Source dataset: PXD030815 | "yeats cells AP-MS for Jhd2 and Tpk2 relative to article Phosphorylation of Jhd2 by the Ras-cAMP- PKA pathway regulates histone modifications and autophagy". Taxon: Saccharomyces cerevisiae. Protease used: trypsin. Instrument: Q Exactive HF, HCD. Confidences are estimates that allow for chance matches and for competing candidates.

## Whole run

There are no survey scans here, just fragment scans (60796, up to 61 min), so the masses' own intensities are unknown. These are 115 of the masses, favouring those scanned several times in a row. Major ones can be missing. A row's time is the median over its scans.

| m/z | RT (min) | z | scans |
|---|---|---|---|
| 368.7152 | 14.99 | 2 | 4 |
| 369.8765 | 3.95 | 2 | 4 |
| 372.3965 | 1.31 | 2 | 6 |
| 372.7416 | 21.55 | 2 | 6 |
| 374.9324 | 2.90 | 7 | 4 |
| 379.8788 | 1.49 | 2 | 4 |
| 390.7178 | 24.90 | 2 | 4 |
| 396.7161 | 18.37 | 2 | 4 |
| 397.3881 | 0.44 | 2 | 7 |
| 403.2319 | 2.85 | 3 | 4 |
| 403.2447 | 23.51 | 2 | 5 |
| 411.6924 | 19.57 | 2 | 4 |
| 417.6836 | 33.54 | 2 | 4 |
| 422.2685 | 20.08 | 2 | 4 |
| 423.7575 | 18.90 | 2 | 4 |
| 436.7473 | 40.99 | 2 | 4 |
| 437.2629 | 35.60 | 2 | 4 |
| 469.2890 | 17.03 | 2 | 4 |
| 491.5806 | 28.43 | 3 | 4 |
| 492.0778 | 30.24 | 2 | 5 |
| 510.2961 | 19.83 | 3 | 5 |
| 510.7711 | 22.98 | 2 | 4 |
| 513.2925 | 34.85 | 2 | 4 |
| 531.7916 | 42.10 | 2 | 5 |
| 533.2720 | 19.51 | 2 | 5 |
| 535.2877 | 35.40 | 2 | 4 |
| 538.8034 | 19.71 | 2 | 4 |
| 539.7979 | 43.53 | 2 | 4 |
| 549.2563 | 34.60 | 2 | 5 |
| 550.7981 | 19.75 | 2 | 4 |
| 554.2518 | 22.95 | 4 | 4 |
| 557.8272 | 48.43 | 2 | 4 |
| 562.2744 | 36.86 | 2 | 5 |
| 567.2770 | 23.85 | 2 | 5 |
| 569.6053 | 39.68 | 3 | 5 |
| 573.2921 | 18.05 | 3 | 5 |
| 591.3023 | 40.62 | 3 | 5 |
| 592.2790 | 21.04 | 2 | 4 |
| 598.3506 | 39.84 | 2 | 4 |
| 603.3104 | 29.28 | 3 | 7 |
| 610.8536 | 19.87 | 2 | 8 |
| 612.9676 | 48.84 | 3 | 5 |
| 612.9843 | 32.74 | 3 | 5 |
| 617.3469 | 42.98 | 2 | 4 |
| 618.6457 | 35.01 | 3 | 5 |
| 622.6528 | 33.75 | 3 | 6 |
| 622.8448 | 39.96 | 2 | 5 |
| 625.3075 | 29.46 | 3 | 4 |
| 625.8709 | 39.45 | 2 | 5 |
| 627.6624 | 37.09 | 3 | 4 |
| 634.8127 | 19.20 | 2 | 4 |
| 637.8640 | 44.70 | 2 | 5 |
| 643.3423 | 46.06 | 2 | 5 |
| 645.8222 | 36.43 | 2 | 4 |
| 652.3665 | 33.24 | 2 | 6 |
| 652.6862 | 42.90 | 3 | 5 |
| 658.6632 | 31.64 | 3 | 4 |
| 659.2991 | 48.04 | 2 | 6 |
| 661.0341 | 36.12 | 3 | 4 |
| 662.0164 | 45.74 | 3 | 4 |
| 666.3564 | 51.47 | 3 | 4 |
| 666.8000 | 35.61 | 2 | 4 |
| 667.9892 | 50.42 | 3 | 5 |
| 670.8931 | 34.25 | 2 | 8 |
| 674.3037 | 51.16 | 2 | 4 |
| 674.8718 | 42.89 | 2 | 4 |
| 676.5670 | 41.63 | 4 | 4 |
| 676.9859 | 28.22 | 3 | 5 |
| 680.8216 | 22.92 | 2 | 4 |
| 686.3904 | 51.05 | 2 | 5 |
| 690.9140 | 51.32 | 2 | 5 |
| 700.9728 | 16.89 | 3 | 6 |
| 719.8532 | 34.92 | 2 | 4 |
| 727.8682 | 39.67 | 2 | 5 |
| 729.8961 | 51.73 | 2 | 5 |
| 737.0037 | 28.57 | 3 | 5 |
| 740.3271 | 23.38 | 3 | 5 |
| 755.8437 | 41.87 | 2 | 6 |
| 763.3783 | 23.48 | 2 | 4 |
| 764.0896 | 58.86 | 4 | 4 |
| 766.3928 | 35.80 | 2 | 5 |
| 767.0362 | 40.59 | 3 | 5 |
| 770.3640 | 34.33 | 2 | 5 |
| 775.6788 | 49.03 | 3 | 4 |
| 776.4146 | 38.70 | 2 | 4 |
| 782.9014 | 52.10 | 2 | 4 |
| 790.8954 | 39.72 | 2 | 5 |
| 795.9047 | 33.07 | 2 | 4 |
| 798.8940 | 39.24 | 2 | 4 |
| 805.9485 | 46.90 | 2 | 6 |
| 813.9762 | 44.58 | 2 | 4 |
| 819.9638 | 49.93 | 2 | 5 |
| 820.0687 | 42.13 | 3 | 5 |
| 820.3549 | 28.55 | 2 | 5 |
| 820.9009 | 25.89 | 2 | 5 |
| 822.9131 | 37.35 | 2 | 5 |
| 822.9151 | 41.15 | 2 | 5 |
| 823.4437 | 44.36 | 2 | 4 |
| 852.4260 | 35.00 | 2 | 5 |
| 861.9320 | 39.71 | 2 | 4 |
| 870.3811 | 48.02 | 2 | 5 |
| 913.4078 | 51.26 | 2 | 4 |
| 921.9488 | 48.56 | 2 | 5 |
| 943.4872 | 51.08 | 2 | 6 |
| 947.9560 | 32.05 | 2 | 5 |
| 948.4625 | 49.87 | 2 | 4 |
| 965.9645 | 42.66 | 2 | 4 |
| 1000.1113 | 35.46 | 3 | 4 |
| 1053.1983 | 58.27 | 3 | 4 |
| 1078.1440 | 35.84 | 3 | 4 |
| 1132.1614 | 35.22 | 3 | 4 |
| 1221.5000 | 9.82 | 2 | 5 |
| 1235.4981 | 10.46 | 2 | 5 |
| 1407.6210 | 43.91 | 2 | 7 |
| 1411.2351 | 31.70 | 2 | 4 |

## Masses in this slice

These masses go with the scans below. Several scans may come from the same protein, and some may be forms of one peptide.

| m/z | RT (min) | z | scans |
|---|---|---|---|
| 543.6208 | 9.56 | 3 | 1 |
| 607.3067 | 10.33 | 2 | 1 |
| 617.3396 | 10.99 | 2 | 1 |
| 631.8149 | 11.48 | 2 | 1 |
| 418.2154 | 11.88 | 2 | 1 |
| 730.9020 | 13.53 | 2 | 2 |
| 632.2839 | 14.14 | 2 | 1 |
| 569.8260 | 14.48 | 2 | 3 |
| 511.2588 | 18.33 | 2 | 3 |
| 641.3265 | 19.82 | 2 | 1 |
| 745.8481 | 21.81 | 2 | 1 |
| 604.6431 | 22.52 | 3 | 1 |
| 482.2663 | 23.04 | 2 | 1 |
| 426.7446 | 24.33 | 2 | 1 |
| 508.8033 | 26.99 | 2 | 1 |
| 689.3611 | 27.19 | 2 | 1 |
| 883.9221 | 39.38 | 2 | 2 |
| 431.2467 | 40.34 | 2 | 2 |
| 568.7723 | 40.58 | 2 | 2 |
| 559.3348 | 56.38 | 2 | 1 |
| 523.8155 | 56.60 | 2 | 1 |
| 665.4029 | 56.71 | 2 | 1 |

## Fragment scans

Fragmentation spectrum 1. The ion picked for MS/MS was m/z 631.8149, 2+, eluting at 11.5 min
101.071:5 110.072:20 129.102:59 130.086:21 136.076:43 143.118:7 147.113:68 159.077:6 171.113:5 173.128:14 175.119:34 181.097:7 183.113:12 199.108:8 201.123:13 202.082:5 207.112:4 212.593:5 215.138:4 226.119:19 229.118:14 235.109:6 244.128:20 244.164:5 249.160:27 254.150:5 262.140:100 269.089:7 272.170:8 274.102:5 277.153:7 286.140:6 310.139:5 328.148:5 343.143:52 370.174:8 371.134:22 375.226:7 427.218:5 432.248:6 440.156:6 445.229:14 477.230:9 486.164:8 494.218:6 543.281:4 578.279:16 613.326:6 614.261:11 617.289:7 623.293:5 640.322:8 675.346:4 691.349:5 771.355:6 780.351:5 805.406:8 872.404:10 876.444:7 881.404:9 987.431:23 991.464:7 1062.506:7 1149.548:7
Rank 1: LSADANITSNEK
Match probability: 99%
From: Histidine--tRNA ligase, mitochondrial (HTS1, P07263)
Identified fragments: 129.102 y1-18 | 130.086 y1-17 | 147.113 y1 | 173.128 a2 | 183.113 b2-18 | 201.123 b2 | 244.164 a3 | 254.150 b3-18 | 274.102 internal-SAD | 477.230 y4 | 578.279 y5 | 805.406 y7 | 876.444 y8 | 991.464 y9 | 1062.506 y10 | 1149.548 y11

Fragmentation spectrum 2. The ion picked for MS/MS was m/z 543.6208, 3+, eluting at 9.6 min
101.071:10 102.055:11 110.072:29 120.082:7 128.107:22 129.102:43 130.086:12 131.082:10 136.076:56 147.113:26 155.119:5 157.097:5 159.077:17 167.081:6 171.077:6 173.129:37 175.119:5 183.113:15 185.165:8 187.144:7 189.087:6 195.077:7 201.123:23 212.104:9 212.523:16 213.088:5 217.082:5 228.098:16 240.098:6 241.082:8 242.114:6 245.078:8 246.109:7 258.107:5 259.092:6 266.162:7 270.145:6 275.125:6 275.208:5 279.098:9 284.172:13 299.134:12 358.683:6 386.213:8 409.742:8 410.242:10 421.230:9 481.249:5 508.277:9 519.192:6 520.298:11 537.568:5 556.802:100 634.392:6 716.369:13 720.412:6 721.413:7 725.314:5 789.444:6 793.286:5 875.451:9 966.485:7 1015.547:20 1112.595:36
Rank 1: VTSASAPPENASELKK
Match probability: 90%
From: Histidine--tRNA ligase, mitochondrial (HTS1, P07263)
Identified fragments: 102.055 immonium E | 129.102 y1-18 | 130.086 y1-17 | 147.113 y1 | 173.129 a2 | 183.113 b2-18 | 201.123 b2 | 228.098 internal-SAS-18 | 246.109 internal-SAS | 270.145 b3-18 | 275.208 y2 | 508.277 y9^2+ | 556.802 y10^2+ | 789.444 y7 | 1015.547 y9 | 1112.595 y10

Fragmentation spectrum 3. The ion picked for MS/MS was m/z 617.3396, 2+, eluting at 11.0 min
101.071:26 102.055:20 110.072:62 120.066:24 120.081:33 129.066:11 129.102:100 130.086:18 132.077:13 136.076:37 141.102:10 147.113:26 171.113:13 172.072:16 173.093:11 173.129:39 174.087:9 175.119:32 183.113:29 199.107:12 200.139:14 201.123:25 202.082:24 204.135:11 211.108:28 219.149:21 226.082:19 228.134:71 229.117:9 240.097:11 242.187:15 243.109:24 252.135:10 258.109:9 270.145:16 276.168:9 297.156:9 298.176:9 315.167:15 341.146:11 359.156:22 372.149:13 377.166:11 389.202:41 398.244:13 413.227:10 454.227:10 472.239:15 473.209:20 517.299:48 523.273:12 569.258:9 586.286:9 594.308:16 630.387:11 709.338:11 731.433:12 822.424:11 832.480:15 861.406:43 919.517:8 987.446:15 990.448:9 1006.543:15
Rank 1: INSSTTIKPTAT
Match probability: 99%
From: Histidine--tRNA ligase, mitochondrial (HTS1, P07263)
Identified fragments: 102.055 y1-18 | 120.066 y1 | 173.093 y2-18 | 200.139 a2 | 211.108 b2-17 | 228.134 b2 | 252.135 internal-PTA-18 | 270.145 internal-PTA | 297.156 b3-18 | 315.167 b3 | 377.166 internal-SSTT | 389.202 y4 | 398.244 internal-KPTA | 517.299 y5 | 586.286 b6-18 | 630.387 y6 | 731.433 y7 | 832.480 y8 | 919.517 y9 | 1006.543 y10

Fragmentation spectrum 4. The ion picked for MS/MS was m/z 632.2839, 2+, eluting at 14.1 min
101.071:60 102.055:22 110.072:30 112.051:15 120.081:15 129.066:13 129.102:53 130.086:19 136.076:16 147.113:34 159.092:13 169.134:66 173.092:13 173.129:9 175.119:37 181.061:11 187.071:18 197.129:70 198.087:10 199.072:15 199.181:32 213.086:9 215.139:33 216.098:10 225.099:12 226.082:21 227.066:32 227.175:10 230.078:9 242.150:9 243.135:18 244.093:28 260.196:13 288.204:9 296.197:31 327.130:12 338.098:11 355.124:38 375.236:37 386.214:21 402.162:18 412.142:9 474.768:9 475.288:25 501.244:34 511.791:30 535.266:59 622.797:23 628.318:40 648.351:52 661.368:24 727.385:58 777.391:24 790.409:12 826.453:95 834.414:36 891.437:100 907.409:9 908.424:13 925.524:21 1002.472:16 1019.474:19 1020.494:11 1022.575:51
Rank 1: EDQGGELC[Carbamidomethyl]SLR
Match probability: 99%
From: Histidine--tRNA ligase, mitochondrial (HTS1, P07263)
Identified fragments: 101.071 immonium Q | 102.055 a1 | 175.119 y1 | 226.082 internal-GGE-18 | 227.066 b2-18 | 244.093 internal-GGE | 288.204 y2 | 355.124 b3-18 | 375.236 y3 | 501.244 y9-18^2+ | 535.266 y4 | 648.351 y5 | 777.391 y6 | 834.414 y7 | 891.437 y8 | 1002.472 y9-17

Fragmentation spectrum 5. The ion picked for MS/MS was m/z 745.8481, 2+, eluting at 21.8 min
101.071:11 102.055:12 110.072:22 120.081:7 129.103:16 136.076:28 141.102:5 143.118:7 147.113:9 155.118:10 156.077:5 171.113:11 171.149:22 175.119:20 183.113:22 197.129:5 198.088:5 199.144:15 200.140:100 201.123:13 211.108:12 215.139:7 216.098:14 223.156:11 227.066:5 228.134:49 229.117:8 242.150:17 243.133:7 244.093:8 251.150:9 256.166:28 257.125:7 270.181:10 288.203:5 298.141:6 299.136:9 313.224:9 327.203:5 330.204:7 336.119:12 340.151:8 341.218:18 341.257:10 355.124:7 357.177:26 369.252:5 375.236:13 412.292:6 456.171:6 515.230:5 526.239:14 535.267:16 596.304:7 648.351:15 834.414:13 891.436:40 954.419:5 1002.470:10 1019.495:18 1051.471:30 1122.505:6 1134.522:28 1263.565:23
Against scan 4, the neutral mass is about 227.13 Da heavier. Recurring here: scan 4's y1, y2, y3, y4, y5, y7 and y8.
Rank 1: NLEDQGGELC[Carbamidomethyl]SLR
Match probability: 99%
From: Histidine--tRNA ligase, mitochondrial (HTS1, P07263)
Identified fragments: 101.071 immonium Q | 102.055 immonium E | 175.119 y1 | 183.113 internal-SL-18 | 200.140 a2 | 201.123 internal-SL | 211.108 b2-17 | 215.139 internal-LE-28 | 216.098 internal-DQ-28 | 228.134 b2 | 243.133 internal-LE | 244.093 internal-DQ | 288.203 y2 | 340.151 b3-17 | 357.177 b3 | 375.236 y3 | 535.267 y4 | 648.351 y5 | 834.414 y7 | 891.436 y8 | 1002.470 y9-17 | 1019.495 y9 | 1134.522 y10 | 1263.565 y11

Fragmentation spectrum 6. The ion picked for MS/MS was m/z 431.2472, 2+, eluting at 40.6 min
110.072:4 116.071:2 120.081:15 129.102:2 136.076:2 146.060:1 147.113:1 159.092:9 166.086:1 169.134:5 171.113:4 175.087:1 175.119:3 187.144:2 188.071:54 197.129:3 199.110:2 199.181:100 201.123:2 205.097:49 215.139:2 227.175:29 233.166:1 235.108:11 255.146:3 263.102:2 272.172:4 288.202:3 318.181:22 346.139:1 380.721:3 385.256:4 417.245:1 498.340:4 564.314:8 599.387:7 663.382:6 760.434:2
Rank 1: TPVFELR
Match probability: 90%
Other candidates: DFTLIPR (5%)
From: Histidine--tRNA ligase, mitochondrial (HTS1, P07263)
Identified fragments, assuming the first: 120.081 immonium F | 171.113 a2 | 175.119 y1 | 199.110 b2 | 288.202 y2 | 380.721 y6^2+ | 417.245 y3 | 564.314 y4 | 663.382 y5 | 760.434 y6

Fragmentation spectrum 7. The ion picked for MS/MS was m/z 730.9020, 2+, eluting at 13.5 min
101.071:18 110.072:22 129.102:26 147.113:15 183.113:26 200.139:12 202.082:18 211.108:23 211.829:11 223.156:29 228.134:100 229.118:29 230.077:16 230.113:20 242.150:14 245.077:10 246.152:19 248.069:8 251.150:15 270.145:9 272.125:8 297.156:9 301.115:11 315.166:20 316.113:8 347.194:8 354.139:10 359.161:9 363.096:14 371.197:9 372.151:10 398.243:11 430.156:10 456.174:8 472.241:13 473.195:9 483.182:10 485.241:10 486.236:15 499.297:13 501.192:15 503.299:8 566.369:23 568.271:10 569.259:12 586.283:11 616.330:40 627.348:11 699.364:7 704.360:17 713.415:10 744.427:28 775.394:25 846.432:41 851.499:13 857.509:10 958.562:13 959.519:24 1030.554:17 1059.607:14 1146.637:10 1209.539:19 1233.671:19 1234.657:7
Against scan 3, the neutral mass is about 227.12 Da heavier. Shared peaks include that scan's b2 and b3. Shifted by that mass: that scan's y1 to 347.194 (y3 here), y4 to 616.330 (y6 here), y5 to 744.427 (y7 here), y6 to 857.509 (y8 here), y7 to 958.562 (y9 here).
Rank 1: INSSTTIKPTATQV
Match probability: 99%
From: Histidine--tRNA ligase, mitochondrial (HTS1, P07263)
Identified fragments: 101.071 immonium Q | 200.139 a2 | 211.108 b2-17 | 228.134 b2 | 229.118 y2-17 | 270.145 internal-PTA | 297.156 b3-18 | 315.166 b3 | 347.194 y3 | 398.243 internal-KPTA | 485.241 b5-18 | 586.283 b6-18 | 616.330 y6 | 699.364 b7-18 | 744.427 y7 | 857.509 y8 | 958.562 y9 | 1059.607 y10 | 1146.637 y11 | 1233.671 y12

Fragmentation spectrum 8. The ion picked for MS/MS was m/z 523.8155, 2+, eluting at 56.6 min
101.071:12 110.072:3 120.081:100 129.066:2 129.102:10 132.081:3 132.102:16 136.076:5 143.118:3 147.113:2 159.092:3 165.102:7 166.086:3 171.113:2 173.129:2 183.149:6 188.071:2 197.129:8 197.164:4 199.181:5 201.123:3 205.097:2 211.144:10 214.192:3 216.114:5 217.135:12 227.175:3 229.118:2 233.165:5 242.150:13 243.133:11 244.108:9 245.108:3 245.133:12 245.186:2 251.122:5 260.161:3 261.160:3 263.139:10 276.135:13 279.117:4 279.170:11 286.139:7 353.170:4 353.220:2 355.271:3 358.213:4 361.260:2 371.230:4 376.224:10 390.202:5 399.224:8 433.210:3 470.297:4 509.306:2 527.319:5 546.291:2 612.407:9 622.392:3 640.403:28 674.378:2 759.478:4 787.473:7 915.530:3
Rank 1: KILDGIFQI
Match probability: 99%
From: Histidine--tRNA ligase, mitochondrial (HTS1, P07263)
Identified fragments: 101.071 immonium Q | 120.081 immonium F | 132.102 y1 | 143.118 internal-GI-28 | 171.113 internal-GI | 199.181 internal-IL-28 | 201.123 internal-LD-28 | 214.192 a2 | 227.175 internal-IL | 229.118 internal-LD | 233.165 internal-IF-28 | 242.150 y2-18 | 243.133 y2-17 | 260.161 y2 | 261.160 internal-IF | 276.135 internal-FQ | 286.139 internal-LDG | 355.271 b3 | 390.202 y3-17 | 399.224 internal-ILDG | 433.210 internal-DGIF | 470.297 b4 | 509.306 b5-18 | 527.319 b5 | 612.407 a6 | 622.392 b6-18 | 640.403 b6 | 759.478 a7 | 787.473 b7 | 915.530 b8

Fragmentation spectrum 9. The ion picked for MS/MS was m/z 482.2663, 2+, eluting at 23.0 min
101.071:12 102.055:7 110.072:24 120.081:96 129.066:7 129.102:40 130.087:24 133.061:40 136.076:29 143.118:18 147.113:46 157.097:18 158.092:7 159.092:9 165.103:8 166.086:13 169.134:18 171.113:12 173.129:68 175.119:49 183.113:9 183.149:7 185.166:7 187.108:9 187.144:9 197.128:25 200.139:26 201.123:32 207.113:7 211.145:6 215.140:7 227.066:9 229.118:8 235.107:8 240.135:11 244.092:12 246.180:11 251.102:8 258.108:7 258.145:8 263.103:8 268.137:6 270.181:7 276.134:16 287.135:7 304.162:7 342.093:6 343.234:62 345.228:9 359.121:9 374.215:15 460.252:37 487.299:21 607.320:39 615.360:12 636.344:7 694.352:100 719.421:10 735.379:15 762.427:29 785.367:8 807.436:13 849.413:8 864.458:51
Rank 1: VGISFGVER
Match probability: 99%
From: Histidine--tRNA ligase, mitochondrial (HTS1, P07263)
Identified fragments: 102.055 immonium E | 120.081 immonium F | 129.102 a2 | 157.097 b2 | 158.092 y1-17 | 175.119 y1 | 240.135 internal-GIS-18 | 258.145 internal-GIS | 270.181 b3 | 287.135 y2-17 | 304.162 y2 | 460.252 y4 | 607.320 y5 | 694.352 y6 | 807.436 y7 | 864.458 y8

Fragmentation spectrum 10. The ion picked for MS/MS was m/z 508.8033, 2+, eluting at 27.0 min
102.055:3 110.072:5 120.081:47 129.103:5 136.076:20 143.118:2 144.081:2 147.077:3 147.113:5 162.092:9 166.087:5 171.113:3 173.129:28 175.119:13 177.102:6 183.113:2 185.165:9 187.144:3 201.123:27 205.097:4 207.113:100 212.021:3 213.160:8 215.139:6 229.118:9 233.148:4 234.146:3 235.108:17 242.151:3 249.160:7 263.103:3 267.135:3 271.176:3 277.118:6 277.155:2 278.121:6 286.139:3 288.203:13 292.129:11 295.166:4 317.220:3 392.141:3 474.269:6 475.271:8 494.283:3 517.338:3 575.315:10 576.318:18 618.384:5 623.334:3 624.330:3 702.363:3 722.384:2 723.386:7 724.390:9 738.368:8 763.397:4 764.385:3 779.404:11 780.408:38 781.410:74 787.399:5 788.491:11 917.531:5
Rank 1: VEGLTSLGIK
Match probability: 85%
Other candidates: another sequence or form (15%)
From: Histidine--tRNA ligase, mitochondrial (HTS1, P07263)
Identified fragments: 102.055 immonium E | 129.103 y1-18 | 147.113 y1 | 201.123 a2 | 229.118 b2 | 286.139 b3 | 317.220 y3 | 517.338 y5 | 618.384 y6 | 788.491 y8 | 917.531 y9

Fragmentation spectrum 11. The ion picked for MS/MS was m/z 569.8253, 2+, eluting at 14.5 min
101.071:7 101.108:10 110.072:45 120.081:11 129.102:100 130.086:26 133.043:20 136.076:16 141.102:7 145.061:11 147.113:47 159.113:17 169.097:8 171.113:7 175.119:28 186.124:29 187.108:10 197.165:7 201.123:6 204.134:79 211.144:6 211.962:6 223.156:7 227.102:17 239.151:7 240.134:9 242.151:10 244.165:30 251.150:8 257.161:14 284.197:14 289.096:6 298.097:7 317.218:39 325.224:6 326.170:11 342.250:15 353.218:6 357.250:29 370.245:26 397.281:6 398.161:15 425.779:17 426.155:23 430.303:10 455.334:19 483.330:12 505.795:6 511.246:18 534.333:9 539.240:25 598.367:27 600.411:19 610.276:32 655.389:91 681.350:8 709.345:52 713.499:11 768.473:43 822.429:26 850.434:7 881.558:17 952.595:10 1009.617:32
Rank 1: AGC[Carbamidomethyl]HIAVILGK
Match probability: 99%
From: Histidine--tRNA ligase, mitochondrial (HTS1, P07263)
Identified fragments: 101.071 a2 | 101.108 immonium K | 110.072 immonium H | 129.102 y1-18 | 130.086 y1-17 | 133.043 immonium C(cam) | 147.113 y1 | 186.124 y2-18 | 187.108 y2-17 | 204.134 y2 | 284.197 internal-IAV | 289.096 b3 | 317.218 y3 | 357.250 y7^2+ | 397.281 internal-IAVI | 398.161 a4 | 425.779 y8^2+ | 426.155 b4 | 430.303 y4 | 505.795 y9^2+ | 511.246 a5 | 539.240 b5 | 600.411 y6 | 610.276 b6 | 681.350 a7 | 709.345 b7 | 822.429 b8

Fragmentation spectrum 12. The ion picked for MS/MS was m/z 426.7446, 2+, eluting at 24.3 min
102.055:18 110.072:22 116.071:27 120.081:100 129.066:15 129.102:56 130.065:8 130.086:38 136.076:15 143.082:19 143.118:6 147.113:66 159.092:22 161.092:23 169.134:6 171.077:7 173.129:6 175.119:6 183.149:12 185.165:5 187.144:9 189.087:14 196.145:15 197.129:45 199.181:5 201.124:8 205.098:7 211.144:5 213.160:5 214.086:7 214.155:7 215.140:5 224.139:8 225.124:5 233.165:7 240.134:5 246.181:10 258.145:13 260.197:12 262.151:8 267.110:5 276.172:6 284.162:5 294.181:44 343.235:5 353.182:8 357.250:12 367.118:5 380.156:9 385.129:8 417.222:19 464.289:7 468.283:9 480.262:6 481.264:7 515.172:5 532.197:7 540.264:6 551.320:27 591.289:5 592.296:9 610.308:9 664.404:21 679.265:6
Rank 1: STLSGLFK
Match probability: 99%
From: Histidine--tRNA ligase, mitochondrial (HTS1, P07263)
Identified fragments: 120.081 immonium F | 129.102 y1-18 | 130.086 y1-17 | 147.113 y1 | 161.092 a2 | 171.077 b2-18 | 189.087 b2 | 240.134 internal-LSG-18 | 258.145 internal-LSG | 276.172 y2-18 | 284.162 b3-18 | 294.181 y2 | 464.289 y4 | 551.320 y5 | 664.404 y6

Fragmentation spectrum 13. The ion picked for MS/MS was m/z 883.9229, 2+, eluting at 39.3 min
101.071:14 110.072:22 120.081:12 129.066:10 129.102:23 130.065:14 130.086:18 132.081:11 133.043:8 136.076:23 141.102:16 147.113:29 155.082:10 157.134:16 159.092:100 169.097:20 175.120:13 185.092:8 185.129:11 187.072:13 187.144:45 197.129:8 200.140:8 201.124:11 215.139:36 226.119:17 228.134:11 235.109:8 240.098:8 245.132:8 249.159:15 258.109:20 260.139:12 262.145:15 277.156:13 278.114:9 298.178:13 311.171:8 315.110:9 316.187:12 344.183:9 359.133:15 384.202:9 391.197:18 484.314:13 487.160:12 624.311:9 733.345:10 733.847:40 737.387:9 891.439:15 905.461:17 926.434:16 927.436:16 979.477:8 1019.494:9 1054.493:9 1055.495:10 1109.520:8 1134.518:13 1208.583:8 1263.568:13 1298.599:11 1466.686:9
Relative to scan 5, this peptide measures about 276.15 Da heavier. The peaks in common include that scan's y1, y8, y9, y10 and y11.
Rank 1: IYNLEDQGGELC[Carbamidomethyl]SLR
Match probability: 90%
From: Histidine--tRNA ligase, mitochondrial (HTS1, P07263)
Identified fragments: 101.071 immonium Q | 133.043 immonium C(cam) | 136.076 immonium Y | 175.120 y1 | 249.159 a2 | 277.156 b2 | 391.197 b3 | 891.439 y8 | 1019.494 y9 | 1134.518 y10 | 1263.568 y11

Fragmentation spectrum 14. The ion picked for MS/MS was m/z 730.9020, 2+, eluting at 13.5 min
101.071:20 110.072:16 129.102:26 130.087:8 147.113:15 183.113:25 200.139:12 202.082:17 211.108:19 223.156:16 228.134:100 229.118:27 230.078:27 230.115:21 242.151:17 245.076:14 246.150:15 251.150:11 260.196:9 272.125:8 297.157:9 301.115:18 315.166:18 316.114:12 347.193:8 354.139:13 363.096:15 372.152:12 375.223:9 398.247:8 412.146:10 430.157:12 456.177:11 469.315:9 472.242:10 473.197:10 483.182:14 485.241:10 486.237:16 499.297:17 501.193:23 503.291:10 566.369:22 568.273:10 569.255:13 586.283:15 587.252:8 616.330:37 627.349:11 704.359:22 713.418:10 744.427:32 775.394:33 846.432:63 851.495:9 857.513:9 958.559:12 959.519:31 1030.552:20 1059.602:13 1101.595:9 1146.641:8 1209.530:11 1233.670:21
The same precursor as scan 7 and at about the same time. The peaks in common include that scan's y3, y6, y7, y8, y9, y10, y11 and y12.
Rank 1: INSSTTIKPTATQV
Match probability: 99%
From: Histidine--tRNA ligase, mitochondrial (HTS1, P07263)
Identified fragments: 101.071 immonium Q | 200.139 a2 | 211.108 b2-17 | 228.134 b2 | 229.118 y2-17 | 297.157 b3-18 | 315.166 b3 | 347.193 y3 | 485.241 b5-18 | 586.283 b6-18 | 616.330 y6 | 744.427 y7 | 857.513 y8 | 958.559 y9 | 1059.602 y10 | 1146.641 y11 | 1233.670 y12

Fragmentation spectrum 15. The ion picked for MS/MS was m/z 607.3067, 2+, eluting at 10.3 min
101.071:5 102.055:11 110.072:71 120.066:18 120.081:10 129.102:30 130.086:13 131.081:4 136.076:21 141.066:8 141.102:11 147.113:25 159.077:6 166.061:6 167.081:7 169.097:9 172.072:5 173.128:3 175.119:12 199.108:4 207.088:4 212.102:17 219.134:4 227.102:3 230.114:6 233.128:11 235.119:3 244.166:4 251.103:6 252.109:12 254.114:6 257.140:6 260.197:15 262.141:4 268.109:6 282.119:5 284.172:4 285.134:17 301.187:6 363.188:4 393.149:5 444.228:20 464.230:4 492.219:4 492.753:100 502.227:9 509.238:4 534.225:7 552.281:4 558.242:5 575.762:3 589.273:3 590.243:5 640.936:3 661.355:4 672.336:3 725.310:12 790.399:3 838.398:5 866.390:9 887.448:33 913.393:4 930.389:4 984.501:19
Rank 1: ASAPPENASELK
Match probability: 99%
From: Histidine--tRNA ligase, mitochondrial (HTS1, P07263)
Identified fragments: 102.055 immonium E | 129.102 y1-18 | 130.086 y1-17 | 131.081 a2 | 141.066 b2-18 | 147.113 y1 | 159.077 b2 | 212.102 b3-18 | 230.114 b3 | 260.197 y2 | 444.228 y8^2+ | 492.753 y9^2+ | 509.238 internal-PPENA | 661.355 y6 | 790.399 y7 | 887.448 y8 | 984.501 y9

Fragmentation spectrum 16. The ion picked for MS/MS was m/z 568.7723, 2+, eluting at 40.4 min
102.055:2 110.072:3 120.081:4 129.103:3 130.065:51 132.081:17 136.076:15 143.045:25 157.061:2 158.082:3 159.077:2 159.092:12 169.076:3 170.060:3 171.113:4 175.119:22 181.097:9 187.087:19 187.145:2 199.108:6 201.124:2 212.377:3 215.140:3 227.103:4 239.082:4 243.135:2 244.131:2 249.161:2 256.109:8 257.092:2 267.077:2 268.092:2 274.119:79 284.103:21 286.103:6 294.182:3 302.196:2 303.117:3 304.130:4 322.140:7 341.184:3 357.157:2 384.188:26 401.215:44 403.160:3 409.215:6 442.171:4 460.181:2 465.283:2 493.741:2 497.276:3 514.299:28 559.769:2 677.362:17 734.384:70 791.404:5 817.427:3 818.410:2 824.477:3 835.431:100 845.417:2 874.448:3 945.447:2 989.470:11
Rank 1: DWTGYLPER
Match probability: 99%
From: Histidine--tRNA ligase, mitochondrial (HTS1, P07263)
Identified fragments: 102.055 immonium E | 136.076 immonium Y | 159.077 internal-TG | 159.092 immonium W | 175.119 y1 | 199.108 internal-PE-28 | 227.103 internal-PE | 274.119 a2 | 284.103 b2-18 | 304.130 internal-TGY-18 | 322.140 internal-TGY | 384.188 y3-17 | 401.215 y3 | 403.160 b3 | 409.215 y7-18^2+ | 442.171 b4-18 | 460.181 b4 | 497.276 y4-17 | 514.299 y4 | 559.769 p-18^2+ | 677.362 y5 | 734.384 y6 | 817.427 y7-18 | 818.410 y7-17 | 835.431 y7

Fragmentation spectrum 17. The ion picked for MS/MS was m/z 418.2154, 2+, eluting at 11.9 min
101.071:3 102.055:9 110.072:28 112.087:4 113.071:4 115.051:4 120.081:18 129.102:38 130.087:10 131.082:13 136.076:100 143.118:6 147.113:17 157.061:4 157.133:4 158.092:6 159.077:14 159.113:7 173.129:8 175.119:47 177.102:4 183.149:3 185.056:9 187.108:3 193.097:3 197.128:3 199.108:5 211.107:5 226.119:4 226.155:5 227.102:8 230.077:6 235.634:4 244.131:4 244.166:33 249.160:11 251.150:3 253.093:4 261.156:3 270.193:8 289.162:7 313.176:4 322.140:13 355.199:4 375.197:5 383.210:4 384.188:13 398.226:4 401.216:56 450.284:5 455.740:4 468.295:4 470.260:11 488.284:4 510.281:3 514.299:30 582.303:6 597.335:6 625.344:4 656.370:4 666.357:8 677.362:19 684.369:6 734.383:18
Relative to scan 16, this peptide measures about 301.11 Da lighter. Recurring here: that scan's y1, y3, y4, y5 and y6.
Rank 1: TGYLPER
Match probability: 90%
From: Histidine--tRNA ligase, mitochondrial (HTS1, P07263)
Identified fragments: 102.055 immonium E | 112.087 immonium R-17 | 131.082 a2 | 136.076 immonium Y | 158.092 y1-17 | 159.077 b2 | 175.119 y1 | 199.108 internal-PE-28 | 227.102 internal-PE | 322.140 b3 | 384.188 y3-17 | 401.216 y3 | 514.299 y4 | 677.362 y5 | 734.383 y6

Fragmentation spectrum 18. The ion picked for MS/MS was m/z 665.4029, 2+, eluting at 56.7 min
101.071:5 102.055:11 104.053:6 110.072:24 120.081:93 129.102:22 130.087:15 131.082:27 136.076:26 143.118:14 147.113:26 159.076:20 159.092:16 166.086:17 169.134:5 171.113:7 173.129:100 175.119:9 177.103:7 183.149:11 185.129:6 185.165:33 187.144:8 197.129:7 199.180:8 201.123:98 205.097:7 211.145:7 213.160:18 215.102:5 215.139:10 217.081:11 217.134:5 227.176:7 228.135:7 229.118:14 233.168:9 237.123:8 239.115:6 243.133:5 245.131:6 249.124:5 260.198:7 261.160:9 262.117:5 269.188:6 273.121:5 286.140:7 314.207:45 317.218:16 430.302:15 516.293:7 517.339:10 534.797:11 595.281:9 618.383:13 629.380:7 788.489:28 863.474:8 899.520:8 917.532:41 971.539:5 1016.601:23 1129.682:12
Against scan 10, the neutral mass is about 313.20 Da heavier. The peaks in common include scan 10's y1, y3, y5, y6, y8 and y9.
Rank 1: SILVEGLTSLGIK
Match probability: 99%
From: Histidine--tRNA ligase, mitochondrial (HTS1, P07263)
Identified fragments: 102.055 immonium E | 129.102 y1-18 | 130.087 y1-17 | 143.118 internal-GL-28 | 147.113 y1 | 171.113 internal-GL | 173.129 a2 | 185.165 internal-LV-28 | 187.144 internal-LT-28 | 197.129 internal-LT-18 | 199.180 internal-IL-28 | 201.123 b2 | 213.160 internal-LV | 215.139 internal-LT | 227.176 internal-IL | 229.118 internal-VE | 260.198 y2 | 286.140 internal-VEG | 314.207 b3 | 317.218 y3 | 430.302 y4 | 517.339 y5 | 618.383 y6 | 788.489 y8 | 899.520 y9-18 | 917.532 y9 | 1016.601 y10 | 1129.682 y11

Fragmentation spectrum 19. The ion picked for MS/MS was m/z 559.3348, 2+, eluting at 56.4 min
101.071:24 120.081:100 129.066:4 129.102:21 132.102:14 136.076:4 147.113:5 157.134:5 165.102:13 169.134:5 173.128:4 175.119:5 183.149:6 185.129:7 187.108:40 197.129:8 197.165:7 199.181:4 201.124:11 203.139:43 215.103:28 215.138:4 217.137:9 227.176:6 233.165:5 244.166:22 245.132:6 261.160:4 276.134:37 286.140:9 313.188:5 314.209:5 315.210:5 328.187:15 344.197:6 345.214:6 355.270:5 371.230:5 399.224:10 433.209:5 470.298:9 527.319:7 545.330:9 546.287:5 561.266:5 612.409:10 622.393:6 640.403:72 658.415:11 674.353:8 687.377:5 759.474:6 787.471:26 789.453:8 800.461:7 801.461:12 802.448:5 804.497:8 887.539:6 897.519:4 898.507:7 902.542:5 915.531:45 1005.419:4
Relative to scan 8, the neutral mass is about 71.04 Da heavier. Shared peaks include that scan's b3, b4, b5, b6, b7 and b8. Shifted by that mass: scan 8's y1 to 203.139 (y2 here).
Rank 1: KILDGIFQIA
Match probability: 99%
From: Histidine--tRNA ligase, mitochondrial (HTS1, P07263)
Identified fragments: 101.071 immonium Q | 120.081 immonium F | 185.129 y2-18 | 203.139 y2 | 286.140 internal-LDG | 313.188 y3-18 | 355.270 b3 | 399.224 internal-ILDG | 433.209 internal-DGIF | 470.298 b4 | 527.319 b5 | 612.409 a6 | 622.393 b6-18 | 640.403 b6 | 759.474 a7 | 787.471 b7 | 887.539 a8 | 897.519 b8-18 | 898.507 b8-17 | 915.531 b8

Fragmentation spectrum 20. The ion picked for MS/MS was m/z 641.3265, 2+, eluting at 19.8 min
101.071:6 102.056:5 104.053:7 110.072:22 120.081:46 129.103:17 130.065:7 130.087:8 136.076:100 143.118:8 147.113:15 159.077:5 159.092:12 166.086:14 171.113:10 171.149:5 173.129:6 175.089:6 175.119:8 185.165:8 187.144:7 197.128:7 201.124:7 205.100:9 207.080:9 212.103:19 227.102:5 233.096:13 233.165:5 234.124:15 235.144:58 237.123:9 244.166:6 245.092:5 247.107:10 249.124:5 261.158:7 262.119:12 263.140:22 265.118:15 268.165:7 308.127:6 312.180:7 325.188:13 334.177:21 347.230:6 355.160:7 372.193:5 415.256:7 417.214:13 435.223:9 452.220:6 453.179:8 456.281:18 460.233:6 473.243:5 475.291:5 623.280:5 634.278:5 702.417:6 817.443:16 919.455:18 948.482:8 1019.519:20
Rank 1: YVAMN[Deamidated]NIQSIK
Match probability: 95%
Other candidates: YVAMNN[Deamidated]IQSIK (5%)
From: Histidine--tRNA ligase, mitochondrial (HTS1, P07263)
Identified fragments, assuming the first: 101.071 immonium Q | 104.053 immonium M | 129.103 y1-18 | 130.087 y1-17 | 136.076 immonium Y | 147.113 y1 | 235.144 a2 | 263.140 b2 | 334.177 b3 | 347.230 y3 | 475.291 y4 | 702.417 y6 | 817.443 y7 | 948.482 y8 | 1019.519 y9

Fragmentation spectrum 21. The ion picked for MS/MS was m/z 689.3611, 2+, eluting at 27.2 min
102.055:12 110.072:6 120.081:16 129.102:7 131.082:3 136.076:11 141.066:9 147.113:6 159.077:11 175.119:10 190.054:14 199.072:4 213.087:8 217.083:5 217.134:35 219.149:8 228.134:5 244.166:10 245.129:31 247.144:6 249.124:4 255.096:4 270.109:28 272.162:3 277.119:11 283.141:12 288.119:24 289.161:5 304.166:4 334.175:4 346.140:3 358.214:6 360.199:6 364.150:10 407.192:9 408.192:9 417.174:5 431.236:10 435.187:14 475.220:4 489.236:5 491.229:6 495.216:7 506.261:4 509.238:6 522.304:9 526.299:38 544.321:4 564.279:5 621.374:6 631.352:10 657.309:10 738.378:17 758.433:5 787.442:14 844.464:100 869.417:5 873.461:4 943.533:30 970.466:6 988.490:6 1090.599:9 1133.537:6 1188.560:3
Rank 1: ASEFVGVGSIAAGGR
Match probability: 99%
From: Histidine--tRNA ligase, mitochondrial (HTS1, P07263)
Identified fragments: 102.055 immonium E | 120.081 immonium F | 131.082 a2 | 141.066 b2-18 | 159.077 b2 | 175.119 y1 | 199.072 internal-SE-18 | 217.083 internal-SE | 219.149 internal-FV-28 | 247.144 internal-FV | 249.124 internal-EF-28 | 270.109 b3-18 | 272.162 internal-SIA | 277.119 internal-EF | 288.119 b3 | 289.161 y3 | 304.166 internal-FVG | 346.140 internal-SEF-18 | 360.199 y4 | 364.150 internal-SEF | 407.192 a4 | 417.174 b4-18 | 431.236 y5 | 435.187 b4 | 544.321 y6 | 631.352 y7 | 787.442 y9 | 844.464 y10 | 943.533 y11 | 1090.599 y12

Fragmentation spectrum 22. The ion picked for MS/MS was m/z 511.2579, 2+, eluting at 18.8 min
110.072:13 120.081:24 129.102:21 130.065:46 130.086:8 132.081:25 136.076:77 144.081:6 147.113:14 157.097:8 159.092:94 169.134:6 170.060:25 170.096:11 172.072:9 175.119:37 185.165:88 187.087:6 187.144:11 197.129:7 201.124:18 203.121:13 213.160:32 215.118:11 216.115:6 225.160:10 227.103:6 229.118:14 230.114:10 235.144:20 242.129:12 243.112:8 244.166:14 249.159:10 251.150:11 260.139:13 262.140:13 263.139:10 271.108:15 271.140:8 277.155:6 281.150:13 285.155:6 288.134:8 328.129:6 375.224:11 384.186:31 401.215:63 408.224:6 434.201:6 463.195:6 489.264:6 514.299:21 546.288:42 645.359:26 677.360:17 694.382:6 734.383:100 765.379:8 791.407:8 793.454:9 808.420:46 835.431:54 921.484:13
Relative to scan 16, this peptide measures about 115.03 Da lighter. Recurring here: scan 16's y1, y3, y4, y5, y6 and y7. Shifted by that mass: that scan's b3 to 288.134 (b2 here).
Rank 1: WTGYLPER
Match probability: 99%
From: Histidine--tRNA ligase, mitochondrial (HTS1, P07263)
Identified fragments: 136.076 immonium Y | 159.092 immonium W | 175.119 y1 | 260.139 a2 | 288.134 b2 | 384.186 y3-17 | 401.215 y3 | 514.299 y4 | 677.360 y5 | 734.383 y6 | 835.431 y7

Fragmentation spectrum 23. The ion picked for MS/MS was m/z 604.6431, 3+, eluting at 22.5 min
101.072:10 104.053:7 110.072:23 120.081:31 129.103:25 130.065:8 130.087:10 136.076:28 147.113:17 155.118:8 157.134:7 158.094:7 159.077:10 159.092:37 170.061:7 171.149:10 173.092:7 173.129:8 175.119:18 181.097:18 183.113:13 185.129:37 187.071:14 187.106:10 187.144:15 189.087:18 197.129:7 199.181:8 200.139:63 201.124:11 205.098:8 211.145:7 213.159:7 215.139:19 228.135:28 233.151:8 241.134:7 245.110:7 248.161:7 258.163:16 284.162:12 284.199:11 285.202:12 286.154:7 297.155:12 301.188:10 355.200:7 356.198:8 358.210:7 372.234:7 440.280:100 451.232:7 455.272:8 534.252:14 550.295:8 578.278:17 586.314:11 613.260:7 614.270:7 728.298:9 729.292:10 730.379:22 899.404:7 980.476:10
Rank 1: EIHAVLSADANITSNEK
Match probability: 90%
From: Histidine--tRNA ligase, mitochondrial (HTS1, P07263)
Identified fragments: 110.072 immonium H | 129.103 y1-18 | 130.087 y1-17 | 147.113 y1 | 215.139 a2 | 451.232 b4 | 550.295 b5 | 578.278 y5

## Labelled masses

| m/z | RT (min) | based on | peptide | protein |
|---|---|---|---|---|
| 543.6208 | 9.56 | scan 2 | VTSASAPPENASELKK | HTS1 |
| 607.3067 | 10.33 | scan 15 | ASAPPENASELK | HTS1 |
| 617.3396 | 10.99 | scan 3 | INSSTTIKPTAT | HTS1 |
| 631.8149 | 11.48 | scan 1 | LSADANITSNEK | HTS1 |
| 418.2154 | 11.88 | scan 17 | TGYLPER | HTS1 |
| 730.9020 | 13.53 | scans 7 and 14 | INSSTTIKPTATQV | HTS1 |
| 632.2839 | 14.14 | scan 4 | EDQGGELC[Carbamidomethyl]SLR | HTS1 |
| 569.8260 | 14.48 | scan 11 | AGC[Carbamidomethyl]HIAVILGK | HTS1 |
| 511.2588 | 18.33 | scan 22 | WTGYLPER | HTS1 |
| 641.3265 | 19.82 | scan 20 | YVAMN[Deamidated]NIQSIK (site uncertain) | HTS1 |
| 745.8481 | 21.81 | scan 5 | NLEDQGGELC[Carbamidomethyl]SLR | HTS1 |
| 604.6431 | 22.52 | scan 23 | EIHAVLSADANITSNEK | HTS1 |
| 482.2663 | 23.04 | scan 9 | VGISFGVER | HTS1 |
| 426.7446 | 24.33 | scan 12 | STLSGLFK | HTS1 |
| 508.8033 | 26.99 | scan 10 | VEGLTSLGIK | HTS1 |
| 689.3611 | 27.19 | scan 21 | ASEFVGVGSIAAGGR | HTS1 |
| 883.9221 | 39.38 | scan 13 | IYNLEDQGGELC[Carbamidomethyl]SLR | HTS1 |
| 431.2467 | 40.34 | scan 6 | TPVFELR | HTS1 |
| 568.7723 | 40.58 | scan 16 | DWTGYLPER | HTS1 |
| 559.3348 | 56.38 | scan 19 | KILDGIFQIA | HTS1 |
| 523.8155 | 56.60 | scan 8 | KILDGIFQI | HTS1 |
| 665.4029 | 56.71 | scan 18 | SILVEGLTSLGIK | HTS1 |

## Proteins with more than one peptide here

- Scans 1, 2, 3, 4, 5, 6, 7, 8, 9, 10, 11, 12, 13, 14, 15, 16, 17, 18, 19, 20, 21, 22 and 23: 22 peptides of Histidine--tRNA ligase, mitochondrial (HTS1, P07263). These scans cover residues 77-84, 93-99, 113-127, 137-147, 192-204, 214-223, 278-294, 339-354, 362-376, 398-406, 415-428, 438-446 and 480-490 of its 546 residues.